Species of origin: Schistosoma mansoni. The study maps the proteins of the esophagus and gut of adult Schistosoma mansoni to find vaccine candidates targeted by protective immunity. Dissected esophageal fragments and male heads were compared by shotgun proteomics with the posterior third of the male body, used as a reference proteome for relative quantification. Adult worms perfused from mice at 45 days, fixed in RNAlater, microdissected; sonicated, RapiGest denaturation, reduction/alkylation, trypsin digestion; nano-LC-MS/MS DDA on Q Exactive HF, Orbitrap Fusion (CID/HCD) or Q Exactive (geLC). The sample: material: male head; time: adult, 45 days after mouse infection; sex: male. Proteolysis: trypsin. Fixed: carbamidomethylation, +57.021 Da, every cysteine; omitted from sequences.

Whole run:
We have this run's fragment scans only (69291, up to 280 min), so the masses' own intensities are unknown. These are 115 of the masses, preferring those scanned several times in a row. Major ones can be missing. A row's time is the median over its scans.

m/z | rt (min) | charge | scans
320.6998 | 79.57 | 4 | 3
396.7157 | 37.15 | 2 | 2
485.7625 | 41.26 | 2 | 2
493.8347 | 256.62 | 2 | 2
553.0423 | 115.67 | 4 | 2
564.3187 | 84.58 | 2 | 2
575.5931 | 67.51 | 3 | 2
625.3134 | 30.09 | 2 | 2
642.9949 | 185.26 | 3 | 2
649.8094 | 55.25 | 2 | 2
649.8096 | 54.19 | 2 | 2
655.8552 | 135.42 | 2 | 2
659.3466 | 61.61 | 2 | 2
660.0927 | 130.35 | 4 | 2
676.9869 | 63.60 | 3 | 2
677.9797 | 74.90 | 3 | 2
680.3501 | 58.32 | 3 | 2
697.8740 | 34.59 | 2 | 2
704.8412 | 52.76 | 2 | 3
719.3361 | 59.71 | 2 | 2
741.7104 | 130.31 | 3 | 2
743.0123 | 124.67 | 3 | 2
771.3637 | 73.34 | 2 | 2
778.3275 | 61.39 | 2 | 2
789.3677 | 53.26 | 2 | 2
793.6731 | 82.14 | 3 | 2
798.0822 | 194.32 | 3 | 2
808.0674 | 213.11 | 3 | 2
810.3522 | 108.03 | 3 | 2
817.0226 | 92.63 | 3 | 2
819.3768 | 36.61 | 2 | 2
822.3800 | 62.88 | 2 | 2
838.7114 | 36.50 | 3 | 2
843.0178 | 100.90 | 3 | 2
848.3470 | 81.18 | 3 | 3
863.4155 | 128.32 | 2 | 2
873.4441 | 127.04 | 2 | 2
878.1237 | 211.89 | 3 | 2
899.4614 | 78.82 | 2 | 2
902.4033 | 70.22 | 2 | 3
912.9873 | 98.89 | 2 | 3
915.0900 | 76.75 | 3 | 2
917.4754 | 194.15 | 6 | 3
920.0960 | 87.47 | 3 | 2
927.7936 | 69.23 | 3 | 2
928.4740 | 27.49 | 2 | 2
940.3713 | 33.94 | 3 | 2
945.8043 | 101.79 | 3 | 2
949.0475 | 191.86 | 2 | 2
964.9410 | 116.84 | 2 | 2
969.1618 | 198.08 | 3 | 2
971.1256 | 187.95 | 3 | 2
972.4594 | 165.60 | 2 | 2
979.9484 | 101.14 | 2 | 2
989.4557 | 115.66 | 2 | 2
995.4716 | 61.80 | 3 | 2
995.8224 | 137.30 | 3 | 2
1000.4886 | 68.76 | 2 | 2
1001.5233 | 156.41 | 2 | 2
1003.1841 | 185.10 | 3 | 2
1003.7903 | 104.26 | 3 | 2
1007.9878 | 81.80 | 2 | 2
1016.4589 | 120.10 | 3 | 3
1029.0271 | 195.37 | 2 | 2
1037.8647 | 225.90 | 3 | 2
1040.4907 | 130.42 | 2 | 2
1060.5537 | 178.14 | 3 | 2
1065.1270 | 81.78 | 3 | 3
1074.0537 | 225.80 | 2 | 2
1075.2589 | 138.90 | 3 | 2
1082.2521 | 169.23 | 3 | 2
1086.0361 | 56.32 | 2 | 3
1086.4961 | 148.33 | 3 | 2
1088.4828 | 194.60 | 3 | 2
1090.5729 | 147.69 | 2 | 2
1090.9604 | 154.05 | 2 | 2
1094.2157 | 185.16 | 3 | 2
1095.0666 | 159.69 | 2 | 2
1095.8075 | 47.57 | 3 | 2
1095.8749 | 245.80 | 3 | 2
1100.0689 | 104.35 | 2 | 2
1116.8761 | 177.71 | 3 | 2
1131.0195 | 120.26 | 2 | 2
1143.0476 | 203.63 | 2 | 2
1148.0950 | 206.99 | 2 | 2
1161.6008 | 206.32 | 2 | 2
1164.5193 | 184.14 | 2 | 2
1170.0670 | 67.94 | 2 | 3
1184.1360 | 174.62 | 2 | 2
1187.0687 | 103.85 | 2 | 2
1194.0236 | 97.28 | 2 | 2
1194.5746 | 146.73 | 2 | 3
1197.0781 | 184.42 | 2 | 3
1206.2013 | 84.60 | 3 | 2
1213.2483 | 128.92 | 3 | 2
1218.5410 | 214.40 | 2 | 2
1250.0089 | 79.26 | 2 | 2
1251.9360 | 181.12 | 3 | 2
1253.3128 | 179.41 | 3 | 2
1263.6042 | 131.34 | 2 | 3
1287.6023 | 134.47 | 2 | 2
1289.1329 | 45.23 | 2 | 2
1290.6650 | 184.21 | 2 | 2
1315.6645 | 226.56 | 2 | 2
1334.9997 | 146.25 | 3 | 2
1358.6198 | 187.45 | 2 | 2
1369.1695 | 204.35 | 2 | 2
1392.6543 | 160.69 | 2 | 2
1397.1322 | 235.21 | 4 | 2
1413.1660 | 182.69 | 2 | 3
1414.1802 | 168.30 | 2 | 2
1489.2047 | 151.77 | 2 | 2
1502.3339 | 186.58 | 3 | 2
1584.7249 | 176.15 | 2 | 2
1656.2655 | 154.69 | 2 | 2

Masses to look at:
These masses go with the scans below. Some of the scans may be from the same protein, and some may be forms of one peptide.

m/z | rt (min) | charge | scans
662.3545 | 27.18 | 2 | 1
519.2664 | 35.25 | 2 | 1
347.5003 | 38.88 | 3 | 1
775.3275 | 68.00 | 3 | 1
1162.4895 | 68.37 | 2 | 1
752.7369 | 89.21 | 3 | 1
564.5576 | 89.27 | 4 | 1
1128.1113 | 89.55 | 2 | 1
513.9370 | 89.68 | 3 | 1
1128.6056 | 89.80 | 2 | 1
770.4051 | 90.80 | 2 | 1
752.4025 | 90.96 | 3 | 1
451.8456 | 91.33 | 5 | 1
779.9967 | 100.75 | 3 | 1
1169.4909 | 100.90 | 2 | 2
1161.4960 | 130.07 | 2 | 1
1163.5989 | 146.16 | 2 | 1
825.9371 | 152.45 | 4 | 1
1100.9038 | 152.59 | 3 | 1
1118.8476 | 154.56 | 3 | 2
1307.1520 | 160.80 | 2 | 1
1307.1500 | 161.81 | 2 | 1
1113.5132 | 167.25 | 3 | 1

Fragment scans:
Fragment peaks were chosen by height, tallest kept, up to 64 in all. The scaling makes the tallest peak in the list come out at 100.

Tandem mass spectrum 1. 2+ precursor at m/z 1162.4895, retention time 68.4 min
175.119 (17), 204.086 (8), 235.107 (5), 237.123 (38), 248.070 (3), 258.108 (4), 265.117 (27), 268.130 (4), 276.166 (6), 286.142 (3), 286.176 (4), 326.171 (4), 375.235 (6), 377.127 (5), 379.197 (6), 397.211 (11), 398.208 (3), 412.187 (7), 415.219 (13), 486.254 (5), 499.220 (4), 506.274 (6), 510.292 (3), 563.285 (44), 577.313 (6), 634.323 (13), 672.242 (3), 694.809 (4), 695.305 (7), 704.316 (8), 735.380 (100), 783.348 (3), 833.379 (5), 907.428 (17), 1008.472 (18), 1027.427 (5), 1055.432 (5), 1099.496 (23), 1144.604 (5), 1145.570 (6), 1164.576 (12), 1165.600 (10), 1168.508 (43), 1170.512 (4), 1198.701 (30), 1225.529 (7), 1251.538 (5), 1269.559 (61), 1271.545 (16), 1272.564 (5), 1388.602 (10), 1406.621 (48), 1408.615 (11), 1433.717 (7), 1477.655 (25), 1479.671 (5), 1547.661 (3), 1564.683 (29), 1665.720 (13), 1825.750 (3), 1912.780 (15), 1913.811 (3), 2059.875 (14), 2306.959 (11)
Peptide: TYFSCTSAHTCTGDGTAMVTR
Certainty: confident
From: Succinate dehydrogenase [ubiquinone] flavoprotein subunit, mitochondrial (G4LY63)
Assigned peaks: y1 175.119 | internal-FS 235.107 | a2 237.123 | internal-SC 248.070 | b2 265.117 | y2 276.166 | y3 375.235 | b3 412.187 | b4 499.220 | y4 506.274 | y5 577.313 | y13-H2O++ 694.809 | y13-NH3++ 695.305 | y7 735.380 | y16++ 833.379 | y9 907.428 | y10 1008.472 | a9 1027.427 | b9 1055.432 | y11 1168.508 | y12-H2O 1251.538 | y12 1269.559 | y13-H2O 1388.602 | y13 1406.621 | y14 1477.655 | y15-NH3 1547.661 | y15 1564.683 | y16 1665.720 | y17 1825.750 | y18 1912.780 | y19 2059.875

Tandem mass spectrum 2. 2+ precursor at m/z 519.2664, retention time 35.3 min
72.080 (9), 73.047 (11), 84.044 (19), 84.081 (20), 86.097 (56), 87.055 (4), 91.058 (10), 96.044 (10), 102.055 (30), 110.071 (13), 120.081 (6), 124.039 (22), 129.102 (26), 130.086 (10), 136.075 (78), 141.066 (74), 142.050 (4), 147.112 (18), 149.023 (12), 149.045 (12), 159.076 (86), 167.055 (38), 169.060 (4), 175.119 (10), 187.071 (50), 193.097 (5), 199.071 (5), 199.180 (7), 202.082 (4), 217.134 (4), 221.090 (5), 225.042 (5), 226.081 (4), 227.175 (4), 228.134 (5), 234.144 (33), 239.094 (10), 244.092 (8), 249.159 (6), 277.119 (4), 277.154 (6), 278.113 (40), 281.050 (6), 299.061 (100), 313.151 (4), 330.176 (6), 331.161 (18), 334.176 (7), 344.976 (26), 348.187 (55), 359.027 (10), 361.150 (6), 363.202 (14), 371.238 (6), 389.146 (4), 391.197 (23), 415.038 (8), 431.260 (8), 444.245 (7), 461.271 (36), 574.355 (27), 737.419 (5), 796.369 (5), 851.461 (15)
Peptide: GEGGYLINSK
Certainty: confident
From: Succinate dehydrogenase [ubiquinone] flavoprotein subunit, mitochondrial (G4LY63)
Assigned peaks: imm. E-H2O 84.044 | imm. K-NH3 84.081 | imm. L/I 86.097 | imm. N 87.055 | imm. E 102.055 | y1-H2O 129.102 | y1-NH3 130.086 | imm. Y 136.075 | y1 147.112 | a2 159.076 | b2-H2O 169.060 | b2 187.071 | internal-GY-CO 193.097 | internal-LI-CO 199.180 | internal-NS 202.082 | internal-GY 221.090 | b3-H2O 226.081 | internal-LI 227.175 | internal-IN 228.134 | y2 234.144 | b3 244.092 | internal-YL-CO 249.159 | internal-YL 277.154 | internal-GGY 278.113 | y3-H2O 330.176 | y3-NH3 331.161 | internal-GYL 334.176 | y3 348.187 | internal-GGYL 391.197 | y4-NH3 444.245 | y4 461.271 | y5 574.355 | y6 737.419 | y8 851.461

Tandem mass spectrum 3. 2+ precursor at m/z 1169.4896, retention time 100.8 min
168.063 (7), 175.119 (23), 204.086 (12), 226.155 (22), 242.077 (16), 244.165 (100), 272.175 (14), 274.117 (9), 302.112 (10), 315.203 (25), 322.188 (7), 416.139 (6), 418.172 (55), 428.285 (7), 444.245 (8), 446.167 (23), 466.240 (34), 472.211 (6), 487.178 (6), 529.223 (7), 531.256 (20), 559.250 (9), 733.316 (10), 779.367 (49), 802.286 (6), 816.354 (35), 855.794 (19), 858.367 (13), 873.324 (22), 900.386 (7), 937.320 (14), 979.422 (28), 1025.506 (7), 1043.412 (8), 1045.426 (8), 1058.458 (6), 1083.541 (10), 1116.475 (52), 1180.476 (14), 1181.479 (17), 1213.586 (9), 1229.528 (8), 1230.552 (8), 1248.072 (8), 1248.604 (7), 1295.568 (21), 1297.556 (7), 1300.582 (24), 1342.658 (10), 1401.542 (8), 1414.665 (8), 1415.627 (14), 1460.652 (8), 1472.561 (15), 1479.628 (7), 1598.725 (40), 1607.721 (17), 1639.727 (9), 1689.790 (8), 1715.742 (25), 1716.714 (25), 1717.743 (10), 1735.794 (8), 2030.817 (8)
Peptide: GSDWLGDQDAIHYM[+15.9949]CEEAPK
Certainty: confident
From: Succinate dehydrogenase [ubiquinone] flavoprotein subunit, mitochondrial (G4LY63)
Assigned peaks: y2-H2O 226.155 | b3-H2O 242.077 | y2 244.165 | y3 315.203 | internal-AIH 322.188 | internal-GDQD 416.139 | a4 418.172 | y4 444.245 | b4 446.167 | a5 531.256 | b5 559.250 | y6 733.316 | y7-CH4SO 816.354 | y8-CH4SO 979.422 | y8 1043.412 | b10 1045.426 | y9-CH4SO 1116.475 | y9 1180.476 | y9 13C 1181.479 | b12 1295.568 | y12-CH4SO 1415.627 | y12 1479.628 | y15-CH4SO 1715.742 | b18-CH4SO 2030.817

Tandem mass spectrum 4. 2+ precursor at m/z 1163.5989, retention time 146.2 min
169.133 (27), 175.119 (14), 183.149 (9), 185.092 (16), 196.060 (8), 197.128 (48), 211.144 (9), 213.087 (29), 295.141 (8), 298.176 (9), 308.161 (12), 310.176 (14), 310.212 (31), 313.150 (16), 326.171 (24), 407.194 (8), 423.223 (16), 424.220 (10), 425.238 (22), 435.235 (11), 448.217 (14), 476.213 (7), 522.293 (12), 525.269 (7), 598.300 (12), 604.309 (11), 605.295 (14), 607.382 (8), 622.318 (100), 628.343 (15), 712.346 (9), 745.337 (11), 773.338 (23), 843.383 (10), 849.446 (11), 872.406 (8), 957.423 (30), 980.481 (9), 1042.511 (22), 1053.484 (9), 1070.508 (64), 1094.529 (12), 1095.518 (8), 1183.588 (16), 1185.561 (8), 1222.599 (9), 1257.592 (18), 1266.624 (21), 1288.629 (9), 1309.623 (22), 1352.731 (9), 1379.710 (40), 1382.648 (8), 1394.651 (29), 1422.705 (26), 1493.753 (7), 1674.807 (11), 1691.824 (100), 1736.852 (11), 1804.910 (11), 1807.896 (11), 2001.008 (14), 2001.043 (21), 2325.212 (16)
Peptide: DPIPVLPTVHYNMGGIPTNYK
Certainty: confident
From: Succinate dehydrogenase [ubiquinone] flavoprotein subunit, mitochondrial (G4LY63)
Assigned peaks: internal-PV-CO 169.133 | internal-PI-CO 183.149 | a2 185.092 | internal-PV 197.128 | internal-PI 211.144 | b2 213.087 | internal-PTN-H2O 295.141 | a3 298.176 | b3-H2O 308.161 | y2 310.176 | internal-IPV 310.212 | internal-PTN 313.150 | b3 326.171 | y3-NH3 407.194 | b4 423.223 | y3 424.220 | internal-PTVH 435.235 | internal-PTNY 476.213 | b5 522.293 | y4 525.269 | internal-PTVHY 598.300 | y5-H2O 604.309 | y5-NH3 605.295 | internal-PVLPTV 607.382 | y5 622.318 | internal-PTVHYN 712.346 | y8 849.446 | y9 980.481 | y10 1094.529 | y11 1257.592 | y12 1394.651 | y15-NH3 1674.807 | y15 1691.824 | y16 1804.910

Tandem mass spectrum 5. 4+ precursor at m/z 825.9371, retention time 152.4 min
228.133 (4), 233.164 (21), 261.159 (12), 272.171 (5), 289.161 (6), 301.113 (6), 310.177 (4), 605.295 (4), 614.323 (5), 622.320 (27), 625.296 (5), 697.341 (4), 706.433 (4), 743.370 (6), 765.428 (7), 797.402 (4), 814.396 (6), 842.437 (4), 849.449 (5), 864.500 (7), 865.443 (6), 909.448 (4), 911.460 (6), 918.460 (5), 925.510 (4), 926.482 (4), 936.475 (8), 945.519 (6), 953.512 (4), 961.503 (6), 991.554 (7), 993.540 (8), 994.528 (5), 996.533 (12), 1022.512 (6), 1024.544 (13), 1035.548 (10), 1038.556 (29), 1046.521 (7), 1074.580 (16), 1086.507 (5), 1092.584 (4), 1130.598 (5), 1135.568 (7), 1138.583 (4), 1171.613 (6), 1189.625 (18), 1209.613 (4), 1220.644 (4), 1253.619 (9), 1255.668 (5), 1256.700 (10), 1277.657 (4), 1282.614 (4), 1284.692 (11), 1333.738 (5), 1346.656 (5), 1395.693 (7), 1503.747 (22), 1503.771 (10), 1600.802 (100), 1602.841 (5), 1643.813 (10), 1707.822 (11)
Against scan 4, the neutral mass is about 974.54 Da heavier. Recurring here: that scan's y2, y5 and y8.
Peptide: IFAGVDVTRDPIPVLPTVHYNM[+15.9949]GGIPTNYK
Certainty: tentative
From: Succinate dehydrogenase [ubiquinone] flavoprotein subunit, mitochondrial (G4LY63), if the peptide is right
Assigned peaks: a2 233.164 | b2 261.159 | y2 310.177 | y5-NH3 605.295 | y5 622.320 | y8 849.449 | y10-CH4SO 1046.521 | b11 1171.613 | a12 1256.700 | b12 1284.692 | y12-CH4SO 1346.656 | y15-CH4SO 1643.813 | y15 1707.822
Likely co-fragmented peptide: KPIHDKLEILSLSQVPPEFHEVGILSGYR/4 at m/z 826.20, with y7 765.428 | y8 864.500 | y9 993.540 | y10 1130.598 | y11 1277.657

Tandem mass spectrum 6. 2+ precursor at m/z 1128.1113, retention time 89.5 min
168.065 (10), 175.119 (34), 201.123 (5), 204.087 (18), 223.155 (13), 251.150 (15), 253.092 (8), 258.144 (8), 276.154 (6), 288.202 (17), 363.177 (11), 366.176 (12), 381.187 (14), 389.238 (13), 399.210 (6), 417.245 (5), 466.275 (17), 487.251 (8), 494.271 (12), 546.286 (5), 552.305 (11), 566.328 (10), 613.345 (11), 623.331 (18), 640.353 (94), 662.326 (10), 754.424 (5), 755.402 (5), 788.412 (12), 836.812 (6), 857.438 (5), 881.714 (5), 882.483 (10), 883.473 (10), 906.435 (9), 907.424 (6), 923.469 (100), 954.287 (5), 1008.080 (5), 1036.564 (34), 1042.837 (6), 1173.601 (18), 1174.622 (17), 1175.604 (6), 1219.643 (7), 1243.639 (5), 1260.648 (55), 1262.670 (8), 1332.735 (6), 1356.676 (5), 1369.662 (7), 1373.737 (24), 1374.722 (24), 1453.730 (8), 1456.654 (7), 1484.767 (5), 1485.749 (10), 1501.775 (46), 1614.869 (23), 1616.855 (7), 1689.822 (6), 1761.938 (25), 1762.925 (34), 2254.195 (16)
Peptide: KDHIFLQLSHLPADQLHSR
Certainty: confident
From: Succinate dehydrogenase [ubiquinone] flavoprotein subunit, mitochondrial (G4LY63)
Assigned peaks: y1 175.119 | internal-LS 201.123 | internal-HI-CO 223.155 | internal-HI 251.150 | internal-DH 253.092 | b3-H2O 363.177 | internal-DHI 366.176 | b3 381.187 | y3 399.210 | a4 466.275 | b4 494.271 | b5-H2O 623.331 | y5 640.353 | internal-PADQLH 662.326 | b6 754.424 | b7 882.483 | y8-NH3 906.435 | y8 923.469 | y10 1173.601 | y11 1260.648 | b11 1332.735 | y12 1373.737 | y13-NH3 1484.767 | y13 1501.775 | y14 1614.869 | y15 1761.938

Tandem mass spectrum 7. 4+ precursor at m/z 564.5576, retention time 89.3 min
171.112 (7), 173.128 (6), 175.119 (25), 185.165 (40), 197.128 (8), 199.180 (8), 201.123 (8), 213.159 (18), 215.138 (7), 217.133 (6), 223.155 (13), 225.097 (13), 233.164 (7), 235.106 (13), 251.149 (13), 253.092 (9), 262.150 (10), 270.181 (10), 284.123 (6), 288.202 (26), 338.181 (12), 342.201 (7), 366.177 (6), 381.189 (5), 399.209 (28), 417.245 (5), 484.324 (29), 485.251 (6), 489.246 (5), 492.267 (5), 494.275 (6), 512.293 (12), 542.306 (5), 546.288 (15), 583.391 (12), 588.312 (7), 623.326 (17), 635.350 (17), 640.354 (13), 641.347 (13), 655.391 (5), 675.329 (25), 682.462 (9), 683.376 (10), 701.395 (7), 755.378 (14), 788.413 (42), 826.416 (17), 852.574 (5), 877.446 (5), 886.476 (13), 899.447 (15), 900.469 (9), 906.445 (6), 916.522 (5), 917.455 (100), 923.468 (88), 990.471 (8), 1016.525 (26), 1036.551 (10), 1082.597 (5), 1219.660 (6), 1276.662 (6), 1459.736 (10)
Same neutral mass as scan 6, in a different charge state and at about the same time. The peaks in common include scan 6's b3, b4, y1, y3, y5 and y8.
Peptide: KDHIFLQLSHLPADQLHSR
Certainty: confident
From: Succinate dehydrogenase [ubiquinone] flavoprotein subunit, mitochondrial (G4LY63)
Assigned peaks: y1 175.119 | y2 262.150 | internal-PAD 284.123 | internal-LSH 338.181 | internal-DHI 366.177 | b3 381.189 | y3 399.209 | b4 494.275 | y4 512.293 | b5-H2O 623.326 | y5 640.354 | y6 755.378 | y7 826.416 | y8-NH3 906.445 | y8 923.468 | y9 1036.551 | b9 1082.597 | b10 1219.660

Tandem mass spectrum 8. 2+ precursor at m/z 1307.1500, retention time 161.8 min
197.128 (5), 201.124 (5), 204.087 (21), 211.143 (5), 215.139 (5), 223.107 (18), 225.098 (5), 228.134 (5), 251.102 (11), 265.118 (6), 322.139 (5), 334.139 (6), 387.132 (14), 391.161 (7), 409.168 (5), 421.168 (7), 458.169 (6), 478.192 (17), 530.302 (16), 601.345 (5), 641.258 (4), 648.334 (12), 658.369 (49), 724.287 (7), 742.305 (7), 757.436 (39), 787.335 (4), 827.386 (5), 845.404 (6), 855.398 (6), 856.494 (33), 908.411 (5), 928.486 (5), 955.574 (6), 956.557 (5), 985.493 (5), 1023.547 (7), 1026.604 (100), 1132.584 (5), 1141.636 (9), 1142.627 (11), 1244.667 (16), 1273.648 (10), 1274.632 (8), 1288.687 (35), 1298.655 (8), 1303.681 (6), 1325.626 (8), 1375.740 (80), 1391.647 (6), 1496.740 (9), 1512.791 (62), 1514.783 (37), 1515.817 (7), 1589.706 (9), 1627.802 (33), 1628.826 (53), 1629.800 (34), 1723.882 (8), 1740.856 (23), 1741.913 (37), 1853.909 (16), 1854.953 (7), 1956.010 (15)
Peptide: SYTSGYTIIDHSFDAVVVGAGGAGLR
Certainty: confident
From: Succinate dehydrogenase [ubiquinone] flavoprotein subunit, mitochondrial (G4LY63)
Assigned peaks: internal-TI-H2O 197.128 | internal-TI 215.139 | a2 223.107 | internal-HS 225.098 | internal-VGA 228.134 | b2 251.102 | internal-YT 265.118 | internal-GYT 322.139 | b3-H2O 334.139 | b4-H2O 421.168 | b5-H2O 478.192 | y6 530.302 | y7 601.345 | b6-H2O 641.258 | y8 658.369 | b7-H2O 742.305 | y9 757.436 | b8-H2O 855.398 | y10 856.494 | y11 955.574 | y12 1026.604 | y13 1141.636 | y14 1288.687 | prec-NH3++ 1298.655 | b12 1325.626 | y15 1375.740 | y16 1512.791 | y17 1627.802 | y18-NH3 1723.882

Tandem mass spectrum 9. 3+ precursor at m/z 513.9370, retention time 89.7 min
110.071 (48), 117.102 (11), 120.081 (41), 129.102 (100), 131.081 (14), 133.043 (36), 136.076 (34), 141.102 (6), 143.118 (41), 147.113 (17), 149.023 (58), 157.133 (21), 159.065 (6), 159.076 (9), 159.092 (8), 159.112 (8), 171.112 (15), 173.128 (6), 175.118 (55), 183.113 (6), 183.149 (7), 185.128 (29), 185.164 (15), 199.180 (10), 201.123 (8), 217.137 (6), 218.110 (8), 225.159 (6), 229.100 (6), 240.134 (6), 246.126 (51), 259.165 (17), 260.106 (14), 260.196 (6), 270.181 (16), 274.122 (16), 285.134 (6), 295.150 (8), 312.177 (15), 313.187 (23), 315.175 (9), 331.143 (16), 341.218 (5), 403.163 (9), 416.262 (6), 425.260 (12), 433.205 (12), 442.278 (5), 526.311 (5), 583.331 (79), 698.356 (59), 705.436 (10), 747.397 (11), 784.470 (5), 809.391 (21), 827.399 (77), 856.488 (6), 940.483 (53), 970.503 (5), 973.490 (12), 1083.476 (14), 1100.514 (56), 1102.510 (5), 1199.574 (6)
Peptide: GVIAVCLEDGTLHR
Certainty: confident
From: Succinate dehydrogenase [ubiquinone] flavoprotein subunit, mitochondrial (G4LY63)
Assigned peaks: imm. H 110.071 | a2 129.102 | internal-GT-CO 131.081 | imm. C(cam) 133.043 | internal-AV-CO 143.118 | internal-IA-CO 157.133 | internal-GT 159.076 | internal-AV 171.112 | y1 175.118 | internal-IA 185.128 | internal-CL-CO 246.126 | internal-VC 260.106 | b3 270.181 | internal-CL 274.122 | y2-NH3 295.150 | y2 312.177 | internal-AVC 331.143 | b4 341.218 | internal-CLE 403.163 | y3 425.260 | y4 526.311 | y5 583.331 | y6 698.356 | y7-H2O 809.391 | y7 827.399 | y8 940.483 | y9 1100.514 | y10 1199.574

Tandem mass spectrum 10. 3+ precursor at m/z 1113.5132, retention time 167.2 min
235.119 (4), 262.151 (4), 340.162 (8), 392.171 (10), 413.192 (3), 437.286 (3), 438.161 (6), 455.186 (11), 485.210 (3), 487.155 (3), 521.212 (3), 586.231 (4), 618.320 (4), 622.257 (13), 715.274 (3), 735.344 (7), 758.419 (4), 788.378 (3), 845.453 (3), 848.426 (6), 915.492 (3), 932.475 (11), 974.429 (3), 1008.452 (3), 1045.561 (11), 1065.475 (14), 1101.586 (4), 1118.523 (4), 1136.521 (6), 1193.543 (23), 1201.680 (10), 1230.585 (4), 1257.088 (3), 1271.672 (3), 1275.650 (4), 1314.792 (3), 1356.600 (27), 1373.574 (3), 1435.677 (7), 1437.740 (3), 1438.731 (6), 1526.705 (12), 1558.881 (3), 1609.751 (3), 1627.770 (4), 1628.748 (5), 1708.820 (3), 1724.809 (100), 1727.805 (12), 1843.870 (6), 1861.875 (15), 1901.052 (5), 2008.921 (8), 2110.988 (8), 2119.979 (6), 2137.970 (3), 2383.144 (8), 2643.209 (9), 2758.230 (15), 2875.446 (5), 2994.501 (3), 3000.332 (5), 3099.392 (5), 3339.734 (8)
Peptide: AGLPNQDMEFVQFHPTGIYGAGCLITEGCR
Certainty: confident
From: Succinate dehydrogenase [ubiquinone] flavoprotein subunit, mitochondrial (G4LY63)
Assigned peaks: internal-HP 235.119 | internal-PNQ 340.162 | y3 392.171 | internal-QFH 413.192 | internal-PNQD 455.186 | y4 521.212 | internal-PNQDM 586.231 | y5 622.257 | internal-PNQDME 715.274 | y6 735.344 | y7 848.426 | y8 1008.452 | y9 1065.475 | y20++ 1118.523 | y10 1136.521 | y11 1193.543 | y12 1356.600 | y14 1526.705 | y15-H2O 1609.751 | y15 1627.770 | y16 1724.809 | y17-H2O 1843.870 | y17 1861.875 | y18 2008.921 | y19-NH3 2119.979 | y21 2383.144 | y23 2643.209 | y24 2758.230 | y26 3000.332

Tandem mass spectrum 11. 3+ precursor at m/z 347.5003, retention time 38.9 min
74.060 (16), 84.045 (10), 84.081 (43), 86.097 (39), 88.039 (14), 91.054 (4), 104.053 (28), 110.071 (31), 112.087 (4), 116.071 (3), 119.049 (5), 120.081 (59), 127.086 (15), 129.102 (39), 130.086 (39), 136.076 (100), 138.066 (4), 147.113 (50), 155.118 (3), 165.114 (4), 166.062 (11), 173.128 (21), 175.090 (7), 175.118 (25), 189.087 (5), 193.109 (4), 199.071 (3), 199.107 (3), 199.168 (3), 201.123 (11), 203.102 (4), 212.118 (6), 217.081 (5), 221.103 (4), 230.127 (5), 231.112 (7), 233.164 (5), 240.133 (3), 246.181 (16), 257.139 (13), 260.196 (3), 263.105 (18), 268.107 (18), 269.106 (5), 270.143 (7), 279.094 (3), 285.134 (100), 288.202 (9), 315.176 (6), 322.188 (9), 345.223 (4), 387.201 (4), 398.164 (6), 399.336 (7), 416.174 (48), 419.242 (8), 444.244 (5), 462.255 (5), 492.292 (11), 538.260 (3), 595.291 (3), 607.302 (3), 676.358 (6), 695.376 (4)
Peptide: FHMYDTVK
Certainty: confident
From: Succinate dehydrogenase [ubiquinone] flavoprotein subunit, mitochondrial (G4LY63)
Assigned peaks: y1++ 74.060 | imm. K-NH3 84.081 | imm. D 88.039 | imm. M 104.053 | imm. H 110.071 | imm. F 120.081 | y1-H2O 129.102 | y1-NH3 130.086 | imm. Y 136.076 | y1 147.113 | y3-H2O++ 165.114 | internal-TV-CO 173.128 | internal-DT-CO 189.087 | internal-DT-H2O 199.071 | internal-TV 201.123 | internal-DT 217.081 | y2 246.181 | a2 257.139 | internal-HM 269.106 | b2 285.134 | b6++ 398.164 | b3 416.174 | y4-H2O 444.244 | y4 462.255 | y5-H2O 607.302

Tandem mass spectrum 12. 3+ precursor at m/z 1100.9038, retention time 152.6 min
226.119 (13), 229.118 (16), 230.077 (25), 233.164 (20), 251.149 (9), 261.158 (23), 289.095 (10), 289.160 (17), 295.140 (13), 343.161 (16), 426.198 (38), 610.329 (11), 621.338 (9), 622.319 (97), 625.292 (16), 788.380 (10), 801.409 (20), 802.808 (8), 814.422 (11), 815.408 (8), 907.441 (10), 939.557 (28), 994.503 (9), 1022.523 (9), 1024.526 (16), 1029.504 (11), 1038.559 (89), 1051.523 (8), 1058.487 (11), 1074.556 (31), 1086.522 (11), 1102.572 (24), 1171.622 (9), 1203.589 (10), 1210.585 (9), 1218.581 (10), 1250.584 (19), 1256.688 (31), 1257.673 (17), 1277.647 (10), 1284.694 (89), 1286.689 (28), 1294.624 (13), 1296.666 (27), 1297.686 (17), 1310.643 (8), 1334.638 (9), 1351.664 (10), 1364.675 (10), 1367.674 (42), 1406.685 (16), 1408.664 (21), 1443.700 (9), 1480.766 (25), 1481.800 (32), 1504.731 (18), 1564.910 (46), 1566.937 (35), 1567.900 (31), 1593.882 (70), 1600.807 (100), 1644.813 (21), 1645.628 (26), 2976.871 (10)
Peptide: IFAGVDVTRDPIPVLPTVHYNM[+15.9949]GGIPTNYK
Certainty: tentative
From: Succinate dehydrogenase [ubiquinone] flavoprotein subunit, mitochondrial (G4LY63), if the peptide is right
Assigned peaks: a2 233.164 | b2 261.158 | internal-AGVD 343.161 | y5 622.319 | b10 1074.556 | b11 1171.622 | b12 1284.694 | b15 1593.882

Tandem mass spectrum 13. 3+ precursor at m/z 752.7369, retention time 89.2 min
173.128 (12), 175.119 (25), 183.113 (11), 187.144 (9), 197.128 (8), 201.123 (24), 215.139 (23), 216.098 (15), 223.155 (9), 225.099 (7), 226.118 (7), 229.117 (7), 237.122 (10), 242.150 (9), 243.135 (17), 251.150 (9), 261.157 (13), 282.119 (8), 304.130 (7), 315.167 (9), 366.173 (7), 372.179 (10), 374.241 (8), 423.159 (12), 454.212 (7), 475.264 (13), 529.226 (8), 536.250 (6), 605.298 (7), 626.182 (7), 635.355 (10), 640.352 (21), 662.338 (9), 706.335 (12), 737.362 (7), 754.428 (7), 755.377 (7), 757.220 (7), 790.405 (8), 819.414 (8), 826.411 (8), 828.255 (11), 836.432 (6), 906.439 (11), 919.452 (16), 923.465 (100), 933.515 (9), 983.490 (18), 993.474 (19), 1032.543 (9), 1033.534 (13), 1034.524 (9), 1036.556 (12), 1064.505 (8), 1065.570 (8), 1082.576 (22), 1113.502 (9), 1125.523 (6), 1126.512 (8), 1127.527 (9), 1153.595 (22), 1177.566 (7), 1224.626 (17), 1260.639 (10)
Peptide: KDHIFLQLSHLPADQLHSR via the M+1 peak
Certainty: leaning
Not ruled out: KDHIFLQ[+0.9840]LSHLPADQLHSR, doubtful
A deamidated peptide is hard to tell from a heavier isotope of the unmodified one.
From: Succinate dehydrogenase [ubiquinone] flavoprotein subunit, mitochondrial (G4LY63)
Assigned peaks (first sequence): y1 175.119 | b2-H2O 226.118 | internal-IFL 374.241 | y5 640.352 | y6-H2O 737.362 | b6 754.428 | y6 755.377 | y7 826.411 | y8-NH3 906.439 | y8 923.465 | b18-NH3++ 1032.543 | y9 1036.556 | b9-NH3 1065.570 | y11 1260.639

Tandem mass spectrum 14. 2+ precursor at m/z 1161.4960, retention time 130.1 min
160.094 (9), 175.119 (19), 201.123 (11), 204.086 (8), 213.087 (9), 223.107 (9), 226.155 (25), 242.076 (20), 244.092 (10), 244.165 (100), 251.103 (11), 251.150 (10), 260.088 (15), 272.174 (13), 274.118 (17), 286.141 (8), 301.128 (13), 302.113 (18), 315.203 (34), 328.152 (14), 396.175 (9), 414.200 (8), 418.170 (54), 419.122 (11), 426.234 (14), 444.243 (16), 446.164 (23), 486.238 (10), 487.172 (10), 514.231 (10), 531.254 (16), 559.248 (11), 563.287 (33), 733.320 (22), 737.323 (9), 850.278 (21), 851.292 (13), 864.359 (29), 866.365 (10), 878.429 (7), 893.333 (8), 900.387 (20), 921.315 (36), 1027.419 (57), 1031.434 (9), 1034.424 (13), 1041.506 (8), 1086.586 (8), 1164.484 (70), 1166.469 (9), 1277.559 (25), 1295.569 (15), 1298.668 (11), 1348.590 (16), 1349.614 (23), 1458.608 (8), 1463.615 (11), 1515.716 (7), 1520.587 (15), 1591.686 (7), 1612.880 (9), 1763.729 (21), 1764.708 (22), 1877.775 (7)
Relative to scan 3, this peptide measures about 15.99 Da lighter. Recurring here: scan 3's b4, b5, b12, y2, y3, y4 and y6. Moved by the same mass: that scan's y8 to 1027.419, y9 to 1164.484, y12 to 1463.615.
Peptide: GSDWLGDQDAIHYMCEEAPK
Certainty: confident
From: Succinate dehydrogenase [ubiquinone] flavoprotein subunit, mitochondrial (G4LY63)
Assigned peaks: y2-H2O 226.155 | b3-H2O 242.076 | internal-DQ 244.092 | y2 244.165 | internal-IH 251.150 | b3 260.088 | internal-DW-CO 274.118 | internal-LGD 286.141 | internal-HY 301.128 | internal-DW 302.113 | y3 315.203 | internal-LGDQ 414.200 | a4 418.170 | internal-CEE 419.122 | y4-H2O 426.234 | y4 444.243 | b4 446.164 | a5 531.254 | b5 559.248 | y6 733.320 | y7 864.359 | y8 1027.419 | y9 1164.484 | y10 1277.559 | b12 1295.569 | y11 1348.590 | b13 1458.608 | y12 1463.615 | y13 1591.686 | y15 1763.729

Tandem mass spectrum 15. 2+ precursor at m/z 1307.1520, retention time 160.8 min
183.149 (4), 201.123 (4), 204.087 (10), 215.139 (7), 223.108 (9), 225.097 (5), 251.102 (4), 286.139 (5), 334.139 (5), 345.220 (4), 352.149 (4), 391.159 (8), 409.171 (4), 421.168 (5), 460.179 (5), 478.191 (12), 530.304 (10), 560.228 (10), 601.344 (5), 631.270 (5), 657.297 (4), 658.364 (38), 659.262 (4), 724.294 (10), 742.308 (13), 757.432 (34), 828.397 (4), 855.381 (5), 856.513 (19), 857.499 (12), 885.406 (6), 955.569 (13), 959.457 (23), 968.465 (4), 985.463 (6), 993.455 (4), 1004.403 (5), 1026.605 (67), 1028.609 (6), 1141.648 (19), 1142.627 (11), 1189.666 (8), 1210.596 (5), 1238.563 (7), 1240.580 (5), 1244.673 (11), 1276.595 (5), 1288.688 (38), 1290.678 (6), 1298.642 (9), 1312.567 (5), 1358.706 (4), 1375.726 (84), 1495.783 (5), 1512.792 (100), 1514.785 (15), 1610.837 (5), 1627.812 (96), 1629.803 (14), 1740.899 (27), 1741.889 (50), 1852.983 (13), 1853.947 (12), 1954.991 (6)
Same precursor as scan 8. Recurring here: scan 8's y10, y11, y12, y13, y14, y15, y16 and y17.
Peptide: SYTSGYTIIDHSFDAVVVGAGGAGLR
Certainty: confident
From: Succinate dehydrogenase [ubiquinone] flavoprotein subunit, mitochondrial (G4LY63)
Assigned peaks: internal-TI 215.139 | a2 223.108 | internal-HS 225.097 | b2 251.102 | internal-DAV 286.139 | b3-H2O 334.139 | y3 345.220 | b3 352.149 | internal-YTSG 409.171 | b4-H2O 421.168 | b5-H2O 478.191 | y6 530.304 | y7 601.344 | a6 631.270 | y8 658.364 | b6 659.262 | b7-H2O 742.308 | y9 757.432 | b8-H2O 855.381 | y10 856.513 | y11 955.569 | b9-H2O 968.465 | y12 1026.605 | y13 1141.648 | b11 1238.563 | y14 1288.688 | prec-NH3++ 1298.642 | y15-NH3 1358.706 | y15 1375.726 | y16-NH3 1495.783 | y16 1512.792 | y17 1627.812 | y18 1740.899 | y18 13C 1741.889

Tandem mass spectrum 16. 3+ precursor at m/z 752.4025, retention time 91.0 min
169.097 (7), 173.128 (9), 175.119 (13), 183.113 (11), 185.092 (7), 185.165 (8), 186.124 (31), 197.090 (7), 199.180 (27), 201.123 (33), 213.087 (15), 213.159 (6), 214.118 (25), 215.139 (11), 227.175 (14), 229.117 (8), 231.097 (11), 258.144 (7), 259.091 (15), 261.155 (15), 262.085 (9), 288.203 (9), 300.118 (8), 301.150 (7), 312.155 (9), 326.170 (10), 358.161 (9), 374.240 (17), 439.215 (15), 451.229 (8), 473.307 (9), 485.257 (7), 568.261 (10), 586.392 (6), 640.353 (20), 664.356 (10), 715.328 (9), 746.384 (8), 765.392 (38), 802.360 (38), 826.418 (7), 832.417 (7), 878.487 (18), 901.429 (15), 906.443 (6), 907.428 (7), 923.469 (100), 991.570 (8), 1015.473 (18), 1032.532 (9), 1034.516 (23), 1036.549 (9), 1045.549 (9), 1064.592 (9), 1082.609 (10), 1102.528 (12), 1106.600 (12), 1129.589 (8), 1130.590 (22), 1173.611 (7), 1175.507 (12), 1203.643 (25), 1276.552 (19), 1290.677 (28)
Same neutral mass as scan 7, at another charge, but 2 min later. Recurring here: scan 7's b9, y1, y5, y7, y8 and y9.
Peptide: KDHIFLQLSHLPADQLHSR
Certainty: fairly confident
From: Succinate dehydrogenase [ubiquinone] flavoprotein subunit, mitochondrial (G4LY63)
Assigned peaks: y1 175.119 | y5 640.353 | y7 826.418 | y8-NH3 906.443 | y8 923.469 | b18-NH3++ 1032.532 | y9 1036.549 | b9-H2O 1064.592 | b9 1082.609 | y10 1173.611

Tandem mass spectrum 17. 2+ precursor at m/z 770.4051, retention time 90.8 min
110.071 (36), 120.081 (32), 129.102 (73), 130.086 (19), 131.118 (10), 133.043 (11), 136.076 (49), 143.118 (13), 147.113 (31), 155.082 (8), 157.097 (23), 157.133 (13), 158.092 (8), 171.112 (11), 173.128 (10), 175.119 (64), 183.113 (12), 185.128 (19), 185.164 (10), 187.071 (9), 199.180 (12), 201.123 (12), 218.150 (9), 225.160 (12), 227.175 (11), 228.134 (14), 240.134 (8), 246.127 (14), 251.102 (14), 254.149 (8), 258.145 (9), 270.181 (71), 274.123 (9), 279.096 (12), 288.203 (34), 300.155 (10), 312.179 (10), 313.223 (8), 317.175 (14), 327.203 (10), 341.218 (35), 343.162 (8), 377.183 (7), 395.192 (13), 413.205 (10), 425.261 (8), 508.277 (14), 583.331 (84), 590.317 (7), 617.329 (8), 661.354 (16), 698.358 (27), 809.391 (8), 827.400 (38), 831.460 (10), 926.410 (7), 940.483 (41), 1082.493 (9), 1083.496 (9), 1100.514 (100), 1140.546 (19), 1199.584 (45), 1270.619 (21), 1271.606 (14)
The same neutral mass as scan 9, at another charge. The peaks in common include scan 9's y2, y3, y5, y6, y7, y8, y9 and y10.
Peptide: GVIAVCLEDGTLHR
Certainty: fairly confident
From: Succinate dehydrogenase [ubiquinone] flavoprotein subunit, mitochondrial (G4LY63)
Assigned peaks: imm. H 110.071 | a2 129.102 | imm. C(cam) 133.043 | internal-AV-CO 143.118 | b2 157.097 | internal-IA-CO 157.133 | y1-NH3 158.092 | internal-AV 171.112 | y1 175.119 | internal-IA 185.128 | internal-CL-CO 246.127 | b3 270.181 | internal-CL 274.123 | y2 312.179 | a4 313.223 | b4 341.218 | y3 425.261 | y5 583.331 | y6 698.358 | y7-H2O 809.391 | y7 827.400 | y8 940.483 | y9-NH3 1083.496 | y9 1100.514 | y10 1199.584 | y11 1270.619

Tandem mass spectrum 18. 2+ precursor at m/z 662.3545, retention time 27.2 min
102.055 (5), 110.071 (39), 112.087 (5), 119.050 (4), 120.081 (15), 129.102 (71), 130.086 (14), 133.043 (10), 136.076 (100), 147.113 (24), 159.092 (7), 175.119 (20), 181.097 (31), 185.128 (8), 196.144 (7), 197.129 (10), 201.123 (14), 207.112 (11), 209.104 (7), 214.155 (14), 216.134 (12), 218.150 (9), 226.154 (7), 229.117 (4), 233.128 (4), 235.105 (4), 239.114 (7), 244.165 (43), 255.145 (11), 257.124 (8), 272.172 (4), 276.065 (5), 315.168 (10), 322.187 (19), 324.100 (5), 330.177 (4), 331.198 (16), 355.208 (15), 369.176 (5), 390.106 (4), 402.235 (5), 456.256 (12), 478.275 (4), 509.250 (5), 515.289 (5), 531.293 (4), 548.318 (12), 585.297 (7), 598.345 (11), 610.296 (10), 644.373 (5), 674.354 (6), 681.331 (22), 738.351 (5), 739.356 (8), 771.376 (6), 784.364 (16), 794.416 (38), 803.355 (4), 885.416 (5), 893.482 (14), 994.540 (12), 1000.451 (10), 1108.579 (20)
Peptide: SKNTVLATGGYGR
Certainty: confident
From: Succinate dehydrogenase [ubiquinone] flavoprotein subunit, mitochondrial (G4LY63)
Assigned peaks: imm. R-NH3 112.087 | imm. Y 136.076 | y1 175.119 | b2 216.134 | internal-NTV 315.168 | b6++ 322.187 | b3 330.177 | b10-H2O++ 456.256 | y5 509.250 | y6 610.296 | y7 681.331 | y8 794.416 | y9 893.482 | y10 994.540 | y11 1108.579
Likely co-fragmented peptide: YCDNWETHAK/2 at m/z 662.27, with y1 147.113 | y2 218.150 | b2 324.100 | y3 355.208 | y5 585.297 | y6 771.376 | y7 885.416 | y8 1000.451

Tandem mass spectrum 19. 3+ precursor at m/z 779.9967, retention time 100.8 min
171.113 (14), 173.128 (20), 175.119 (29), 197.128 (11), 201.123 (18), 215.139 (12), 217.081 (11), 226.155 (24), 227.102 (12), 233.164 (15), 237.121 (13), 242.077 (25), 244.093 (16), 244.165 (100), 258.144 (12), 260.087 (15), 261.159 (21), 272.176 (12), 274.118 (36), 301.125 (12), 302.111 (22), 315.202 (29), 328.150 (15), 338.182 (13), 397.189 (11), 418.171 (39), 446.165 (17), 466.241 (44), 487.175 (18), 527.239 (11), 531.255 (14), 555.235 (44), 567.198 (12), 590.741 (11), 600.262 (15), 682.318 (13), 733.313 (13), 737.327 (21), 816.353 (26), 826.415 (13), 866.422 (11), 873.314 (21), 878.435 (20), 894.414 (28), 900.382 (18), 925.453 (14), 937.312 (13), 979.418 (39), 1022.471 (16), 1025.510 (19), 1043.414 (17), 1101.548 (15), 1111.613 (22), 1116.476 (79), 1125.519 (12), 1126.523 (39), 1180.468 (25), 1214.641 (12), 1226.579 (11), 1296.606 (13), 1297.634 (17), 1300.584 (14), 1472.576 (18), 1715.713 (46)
Same neutral mass as scan 3, at another charge and at about the same time. Recurring here: scan 3's b4, y2, y3, y6, y8 and y9.
Peptide: GSDWLGDQDAIHYM[+15.9949]CEEAPK
Certainty: fairly confident
From: Succinate dehydrogenase [ubiquinone] flavoprotein subunit, mitochondrial (G4LY63)
Assigned peaks: y2-H2O 226.155 | b3-H2O 242.077 | y2 244.165 | b3 260.087 | y3 315.202 | a4 418.171 | b4 446.165 | y9++ 590.741 | y6 733.313 | y7-CH4SO 816.353 | y8-CH4SO 979.418 | y8 1043.414 | y9-CH4SO 1116.476 | y9 1180.468

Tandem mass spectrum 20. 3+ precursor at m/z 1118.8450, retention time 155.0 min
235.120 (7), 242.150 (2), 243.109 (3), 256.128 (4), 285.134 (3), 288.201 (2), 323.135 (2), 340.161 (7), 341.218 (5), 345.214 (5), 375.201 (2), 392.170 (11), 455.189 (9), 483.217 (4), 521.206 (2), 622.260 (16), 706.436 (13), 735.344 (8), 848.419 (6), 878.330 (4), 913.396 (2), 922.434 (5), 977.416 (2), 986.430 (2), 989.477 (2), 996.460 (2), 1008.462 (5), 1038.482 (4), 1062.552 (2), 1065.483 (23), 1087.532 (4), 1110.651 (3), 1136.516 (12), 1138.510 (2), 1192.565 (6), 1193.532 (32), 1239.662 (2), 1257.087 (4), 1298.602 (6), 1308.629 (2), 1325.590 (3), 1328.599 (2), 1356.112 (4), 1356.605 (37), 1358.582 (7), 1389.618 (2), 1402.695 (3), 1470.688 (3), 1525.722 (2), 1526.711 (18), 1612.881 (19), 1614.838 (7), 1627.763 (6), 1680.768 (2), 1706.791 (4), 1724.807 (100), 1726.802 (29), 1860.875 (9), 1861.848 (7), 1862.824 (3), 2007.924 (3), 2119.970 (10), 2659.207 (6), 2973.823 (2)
Against scan 10, this peptide measures about 16.00 Da heavier. Shared peaks include scan 10's y9, y10, y11, y12, y14, y15, y16 and y17. Shifted by that mass: that scan's y23 to 2659.207.
Peptide: AGLPNQDM[+15.9949]EFVQFHPTGIYGAGCLITEGCR
Certainty: confident
From: Succinate dehydrogenase [ubiquinone] flavoprotein subunit, mitochondrial (G4LY63)
Assigned peaks: internal-HP 235.120 | b3 242.150 | internal-NQ 243.109 | internal-PTG 256.128 | internal-FH 285.134 | internal-PNQ 340.161 | internal-FVQ 375.201 | y3 392.170 | internal-PNQD 455.189 | y4 521.206 | y5 622.260 | y6 735.344 | y7 848.419 | y17-H2O++ 922.434 | y18-NH3++ 996.460 | y8 1008.462 | y9 1065.483 | y10 1136.516 | y11 1193.532 | b12-H2O 1328.599 | y12 1356.605 | y14 1526.711 | y15 1627.763 | y16-H2O 1706.791 | y16 1724.807 | y17 1861.848 | y19-NH3 2119.970 | y23 2659.207

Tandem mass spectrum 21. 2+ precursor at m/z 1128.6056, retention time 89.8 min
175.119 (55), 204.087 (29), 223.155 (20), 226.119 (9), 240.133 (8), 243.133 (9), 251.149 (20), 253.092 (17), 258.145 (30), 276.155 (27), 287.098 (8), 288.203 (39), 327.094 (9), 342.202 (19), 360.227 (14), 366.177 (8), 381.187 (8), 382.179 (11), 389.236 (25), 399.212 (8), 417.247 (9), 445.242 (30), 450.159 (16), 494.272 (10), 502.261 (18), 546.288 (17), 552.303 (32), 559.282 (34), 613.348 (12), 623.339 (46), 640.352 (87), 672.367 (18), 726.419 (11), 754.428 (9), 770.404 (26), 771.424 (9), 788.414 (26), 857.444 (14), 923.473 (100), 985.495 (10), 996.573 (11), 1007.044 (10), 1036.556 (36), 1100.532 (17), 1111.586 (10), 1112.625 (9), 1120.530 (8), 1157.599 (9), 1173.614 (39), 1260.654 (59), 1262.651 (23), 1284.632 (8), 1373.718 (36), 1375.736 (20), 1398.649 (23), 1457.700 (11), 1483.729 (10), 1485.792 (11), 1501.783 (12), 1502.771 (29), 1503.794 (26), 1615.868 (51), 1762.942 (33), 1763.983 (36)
Against scan 6, this peptide measures about 0.99 Da heavier. Shared peaks include that scan's b6, y1, y3, y5, y8, y10, y11 and y12. Shifted by that mass: scan 6's y13 to 1502.771, y14 to 1615.868, y15 to 1762.942.
Peptide: KDHIFLQ[+0.9840]LSHLPADQLHSR
Certainty: tentative
Not ruled out: KDHIFLQLSHLPADQLHSR via the M+1 peak, doubtful
A deamidated peptide is hard to tell from a heavier isotope of the unmodified one.
From: Succinate dehydrogenase [ubiquinone] flavoprotein subunit, mitochondrial (G4LY63)
Assigned peaks (first sequence): y1 175.119 | internal-HI-CO 223.155 | b2-H2O 226.119 | internal-LQ[+0.9840] 243.133 | internal-HI 251.149 | internal-DH 253.092 | internal-DHI 366.177 | b3 381.187 | y3-NH3 382.179 | y3 399.212 | b4 494.272 | b5-H2O 623.339 | y5 640.352 | b6 754.428 | y8 923.473 | y17++ 1007.044 | y9 1036.556 | y10 1173.614 | y11 1260.654 | y12 1373.718 | y13 1502.771 | y14 1615.868 | y15 1762.942

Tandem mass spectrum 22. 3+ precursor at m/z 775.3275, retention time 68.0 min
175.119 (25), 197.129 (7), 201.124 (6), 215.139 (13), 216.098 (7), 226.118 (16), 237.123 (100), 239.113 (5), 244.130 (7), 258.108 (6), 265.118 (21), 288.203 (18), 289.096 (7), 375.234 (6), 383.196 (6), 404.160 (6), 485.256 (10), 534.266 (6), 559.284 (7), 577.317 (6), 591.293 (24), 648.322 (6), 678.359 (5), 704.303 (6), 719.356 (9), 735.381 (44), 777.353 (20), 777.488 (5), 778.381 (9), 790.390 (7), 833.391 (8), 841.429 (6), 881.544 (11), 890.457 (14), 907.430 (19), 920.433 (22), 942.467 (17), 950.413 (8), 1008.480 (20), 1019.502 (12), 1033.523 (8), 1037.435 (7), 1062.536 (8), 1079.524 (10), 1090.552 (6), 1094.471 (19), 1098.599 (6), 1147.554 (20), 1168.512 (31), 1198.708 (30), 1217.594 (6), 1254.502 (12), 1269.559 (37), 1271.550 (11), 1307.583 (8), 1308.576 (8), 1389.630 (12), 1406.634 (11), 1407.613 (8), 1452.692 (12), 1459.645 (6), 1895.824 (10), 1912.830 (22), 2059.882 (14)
The same neutral mass as scan 1, in a different charge state and at about the same time. Shared peaks include scan 1's y5, y7, y9, y10, y11, y12, y13 and y19.
Peptide: TYFSCTSAHTCTGDGTAMVTR
Certainty: confident
From: Succinate dehydrogenase [ubiquinone] flavoprotein subunit, mitochondrial (G4LY63)
Assigned peaks: y1 175.119 | internal-VT 201.124 | a2 237.123 | internal-HT 239.113 | b2 265.118 | y3 375.234 | y5 577.317 | y6 678.359 | y7 735.381 | y8-NH3 833.391 | y9 907.430 | y10 1008.480 | y11 1168.512 | y12 1269.559 | y13 1406.634 | y14-H2O 1459.645 | y19 2059.882

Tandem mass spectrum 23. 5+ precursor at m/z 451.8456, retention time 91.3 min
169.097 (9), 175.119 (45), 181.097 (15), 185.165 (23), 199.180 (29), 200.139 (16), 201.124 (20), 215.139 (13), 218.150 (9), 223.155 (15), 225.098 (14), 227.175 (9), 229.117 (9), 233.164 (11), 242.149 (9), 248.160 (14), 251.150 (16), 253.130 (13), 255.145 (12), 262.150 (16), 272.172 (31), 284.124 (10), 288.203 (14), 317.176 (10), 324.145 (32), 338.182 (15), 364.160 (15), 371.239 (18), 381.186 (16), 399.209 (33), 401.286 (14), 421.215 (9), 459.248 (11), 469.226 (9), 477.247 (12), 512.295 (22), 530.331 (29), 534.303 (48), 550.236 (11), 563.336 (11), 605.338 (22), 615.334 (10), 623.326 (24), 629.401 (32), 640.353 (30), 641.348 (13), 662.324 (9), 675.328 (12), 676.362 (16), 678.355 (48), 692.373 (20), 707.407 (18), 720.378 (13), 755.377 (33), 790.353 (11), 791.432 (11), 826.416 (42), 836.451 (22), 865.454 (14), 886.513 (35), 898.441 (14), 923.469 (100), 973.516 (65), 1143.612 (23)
Same neutral mass as scan 16, at another charge and at about the same time. The peaks in common include that scan's y1, y5, y7 and y8.
Peptide: KDHIFLQLSHLPADQLHSR
Certainty: confident
From: Succinate dehydrogenase [ubiquinone] flavoprotein subunit, mitochondrial (G4LY63)
Assigned peaks: y1 175.119 | y2 262.150 | internal-PAD 284.124 | internal-LSH 338.182 | b3-NH3 364.160 | b3 381.186 | y3 399.209 | b4-NH3 477.247 | y4 512.295 | b5-H2O 623.326 | y5 640.353 | b5 641.348 | internal-PADQLH 662.324 | y12-H2O++ 678.355 | y6 755.377 | y7 826.416 | b7-NH3 865.454 | y8 923.469
Likely co-fragmented peptide: WHPEISAYVPR/3 at m/z 452.23, with y2 272.172 | b2 324.145 | y3 371.239 | y4 534.303 | y5 605.338 | y6 692.373

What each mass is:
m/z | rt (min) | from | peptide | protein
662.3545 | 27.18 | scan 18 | SKNTVLATGGYGR | Succinate dehydrogenase [ubiquinone] flavoprotein subunit, mitochondrial (G4LY63)
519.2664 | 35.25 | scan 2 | GEGGYLINSK | Succinate dehydrogenase [ubiquinone] flavoprotein subunit, mitochondrial (G4LY63)
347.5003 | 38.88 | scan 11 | FHMYDTVK | Succinate dehydrogenase [ubiquinone] flavoprotein subunit, mitochondrial (G4LY63)
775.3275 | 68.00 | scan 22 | TYFSCTSAHTCTGDGTAMVTR | Succinate dehydrogenase [ubiquinone] flavoprotein subunit, mitochondrial (G4LY63)
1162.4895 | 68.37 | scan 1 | TYFSCTSAHTCTGDGTAMVTR | Succinate dehydrogenase [ubiquinone] flavoprotein subunit, mitochondrial (G4LY63)
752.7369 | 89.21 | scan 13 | KDHIFLQLSHLPADQLHSR via the M+1 peak (uncertain) | Succinate dehydrogenase [ubiquinone] flavoprotein subunit, mitochondrial (G4LY63)
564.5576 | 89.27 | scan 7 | KDHIFLQLSHLPADQLHSR | Succinate dehydrogenase [ubiquinone] flavoprotein subunit, mitochondrial (G4LY63)
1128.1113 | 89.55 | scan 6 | KDHIFLQLSHLPADQLHSR | Succinate dehydrogenase [ubiquinone] flavoprotein subunit, mitochondrial (G4LY63)
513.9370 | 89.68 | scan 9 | GVIAVCLEDGTLHR | Succinate dehydrogenase [ubiquinone] flavoprotein subunit, mitochondrial (G4LY63)
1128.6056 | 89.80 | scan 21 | KDHIFLQ[+0.9840]LSHLPADQLHSR (uncertain) | Succinate dehydrogenase [ubiquinone] flavoprotein subunit, mitochondrial (G4LY63)
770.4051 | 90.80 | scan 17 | GVIAVCLEDGTLHR | Succinate dehydrogenase [ubiquinone] flavoprotein subunit, mitochondrial (G4LY63)
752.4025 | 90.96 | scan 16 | KDHIFLQLSHLPADQLHSR | Succinate dehydrogenase [ubiquinone] flavoprotein subunit, mitochondrial (G4LY63)
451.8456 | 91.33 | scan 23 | KDHIFLQLSHLPADQLHSR | Succinate dehydrogenase [ubiquinone] flavoprotein subunit, mitochondrial (G4LY63)
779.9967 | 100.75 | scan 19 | GSDWLGDQDAIHYM[+15.9949]CEEAPK | Succinate dehydrogenase [ubiquinone] flavoprotein subunit, mitochondrial (G4LY63)
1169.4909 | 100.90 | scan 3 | GSDWLGDQDAIHYM[+15.9949]CEEAPK | Succinate dehydrogenase [ubiquinone] flavoprotein subunit, mitochondrial (G4LY63)
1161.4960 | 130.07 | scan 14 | GSDWLGDQDAIHYMCEEAPK | Succinate dehydrogenase [ubiquinone] flavoprotein subunit, mitochondrial (G4LY63)
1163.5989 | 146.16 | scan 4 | DPIPVLPTVHYNMGGIPTNYK | Succinate dehydrogenase [ubiquinone] flavoprotein subunit, mitochondrial (G4LY63)
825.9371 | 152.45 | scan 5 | IFAGVDVTRDPIPVLPTVHYNM[+15.9949]GGIPTNYK (uncertain) | Succinate dehydrogenase [ubiquinone] flavoprotein subunit, mitochondrial (G4LY63), if the peptide is right
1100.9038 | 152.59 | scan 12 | IFAGVDVTRDPIPVLPTVHYNM[+15.9949]GGIPTNYK (uncertain) | Succinate dehydrogenase [ubiquinone] flavoprotein subunit, mitochondrial (G4LY63), if the peptide is right
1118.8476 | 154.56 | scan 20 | AGLPNQDM[+15.9949]EFVQFHPTGIYGAGCLITEGCR | Succinate dehydrogenase [ubiquinone] flavoprotein subunit, mitochondrial (G4LY63)
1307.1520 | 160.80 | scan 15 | SYTSGYTIIDHSFDAVVVGAGGAGLR | Succinate dehydrogenase [ubiquinone] flavoprotein subunit, mitochondrial (G4LY63)
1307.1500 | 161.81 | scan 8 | SYTSGYTIIDHSFDAVVVGAGGAGLR | Succinate dehydrogenase [ubiquinone] flavoprotein subunit, mitochondrial (G4LY63)
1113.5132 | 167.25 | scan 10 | AGLPNQDMEFVQFHPTGIYGAGCLITEGCR | Succinate dehydrogenase [ubiquinone] flavoprotein subunit, mitochondrial (G4LY63)

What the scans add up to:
- Scans 1, 2, 3, 4, 6, 7, 8, 9, 10, 11, 13, 14, 15, 16, 17, 18, 19, 20, 21, 22 and 23: 10 peptides of Succinate dehydrogenase [ubiquinone] flavoprotein subunit, mitochondrial (G4LY63). These scans cover residues 33-58, 104-131, 216-229, 232-305, 344-362 and 381-401 of its 650 residues. Scans 5 and 12 may belong here too.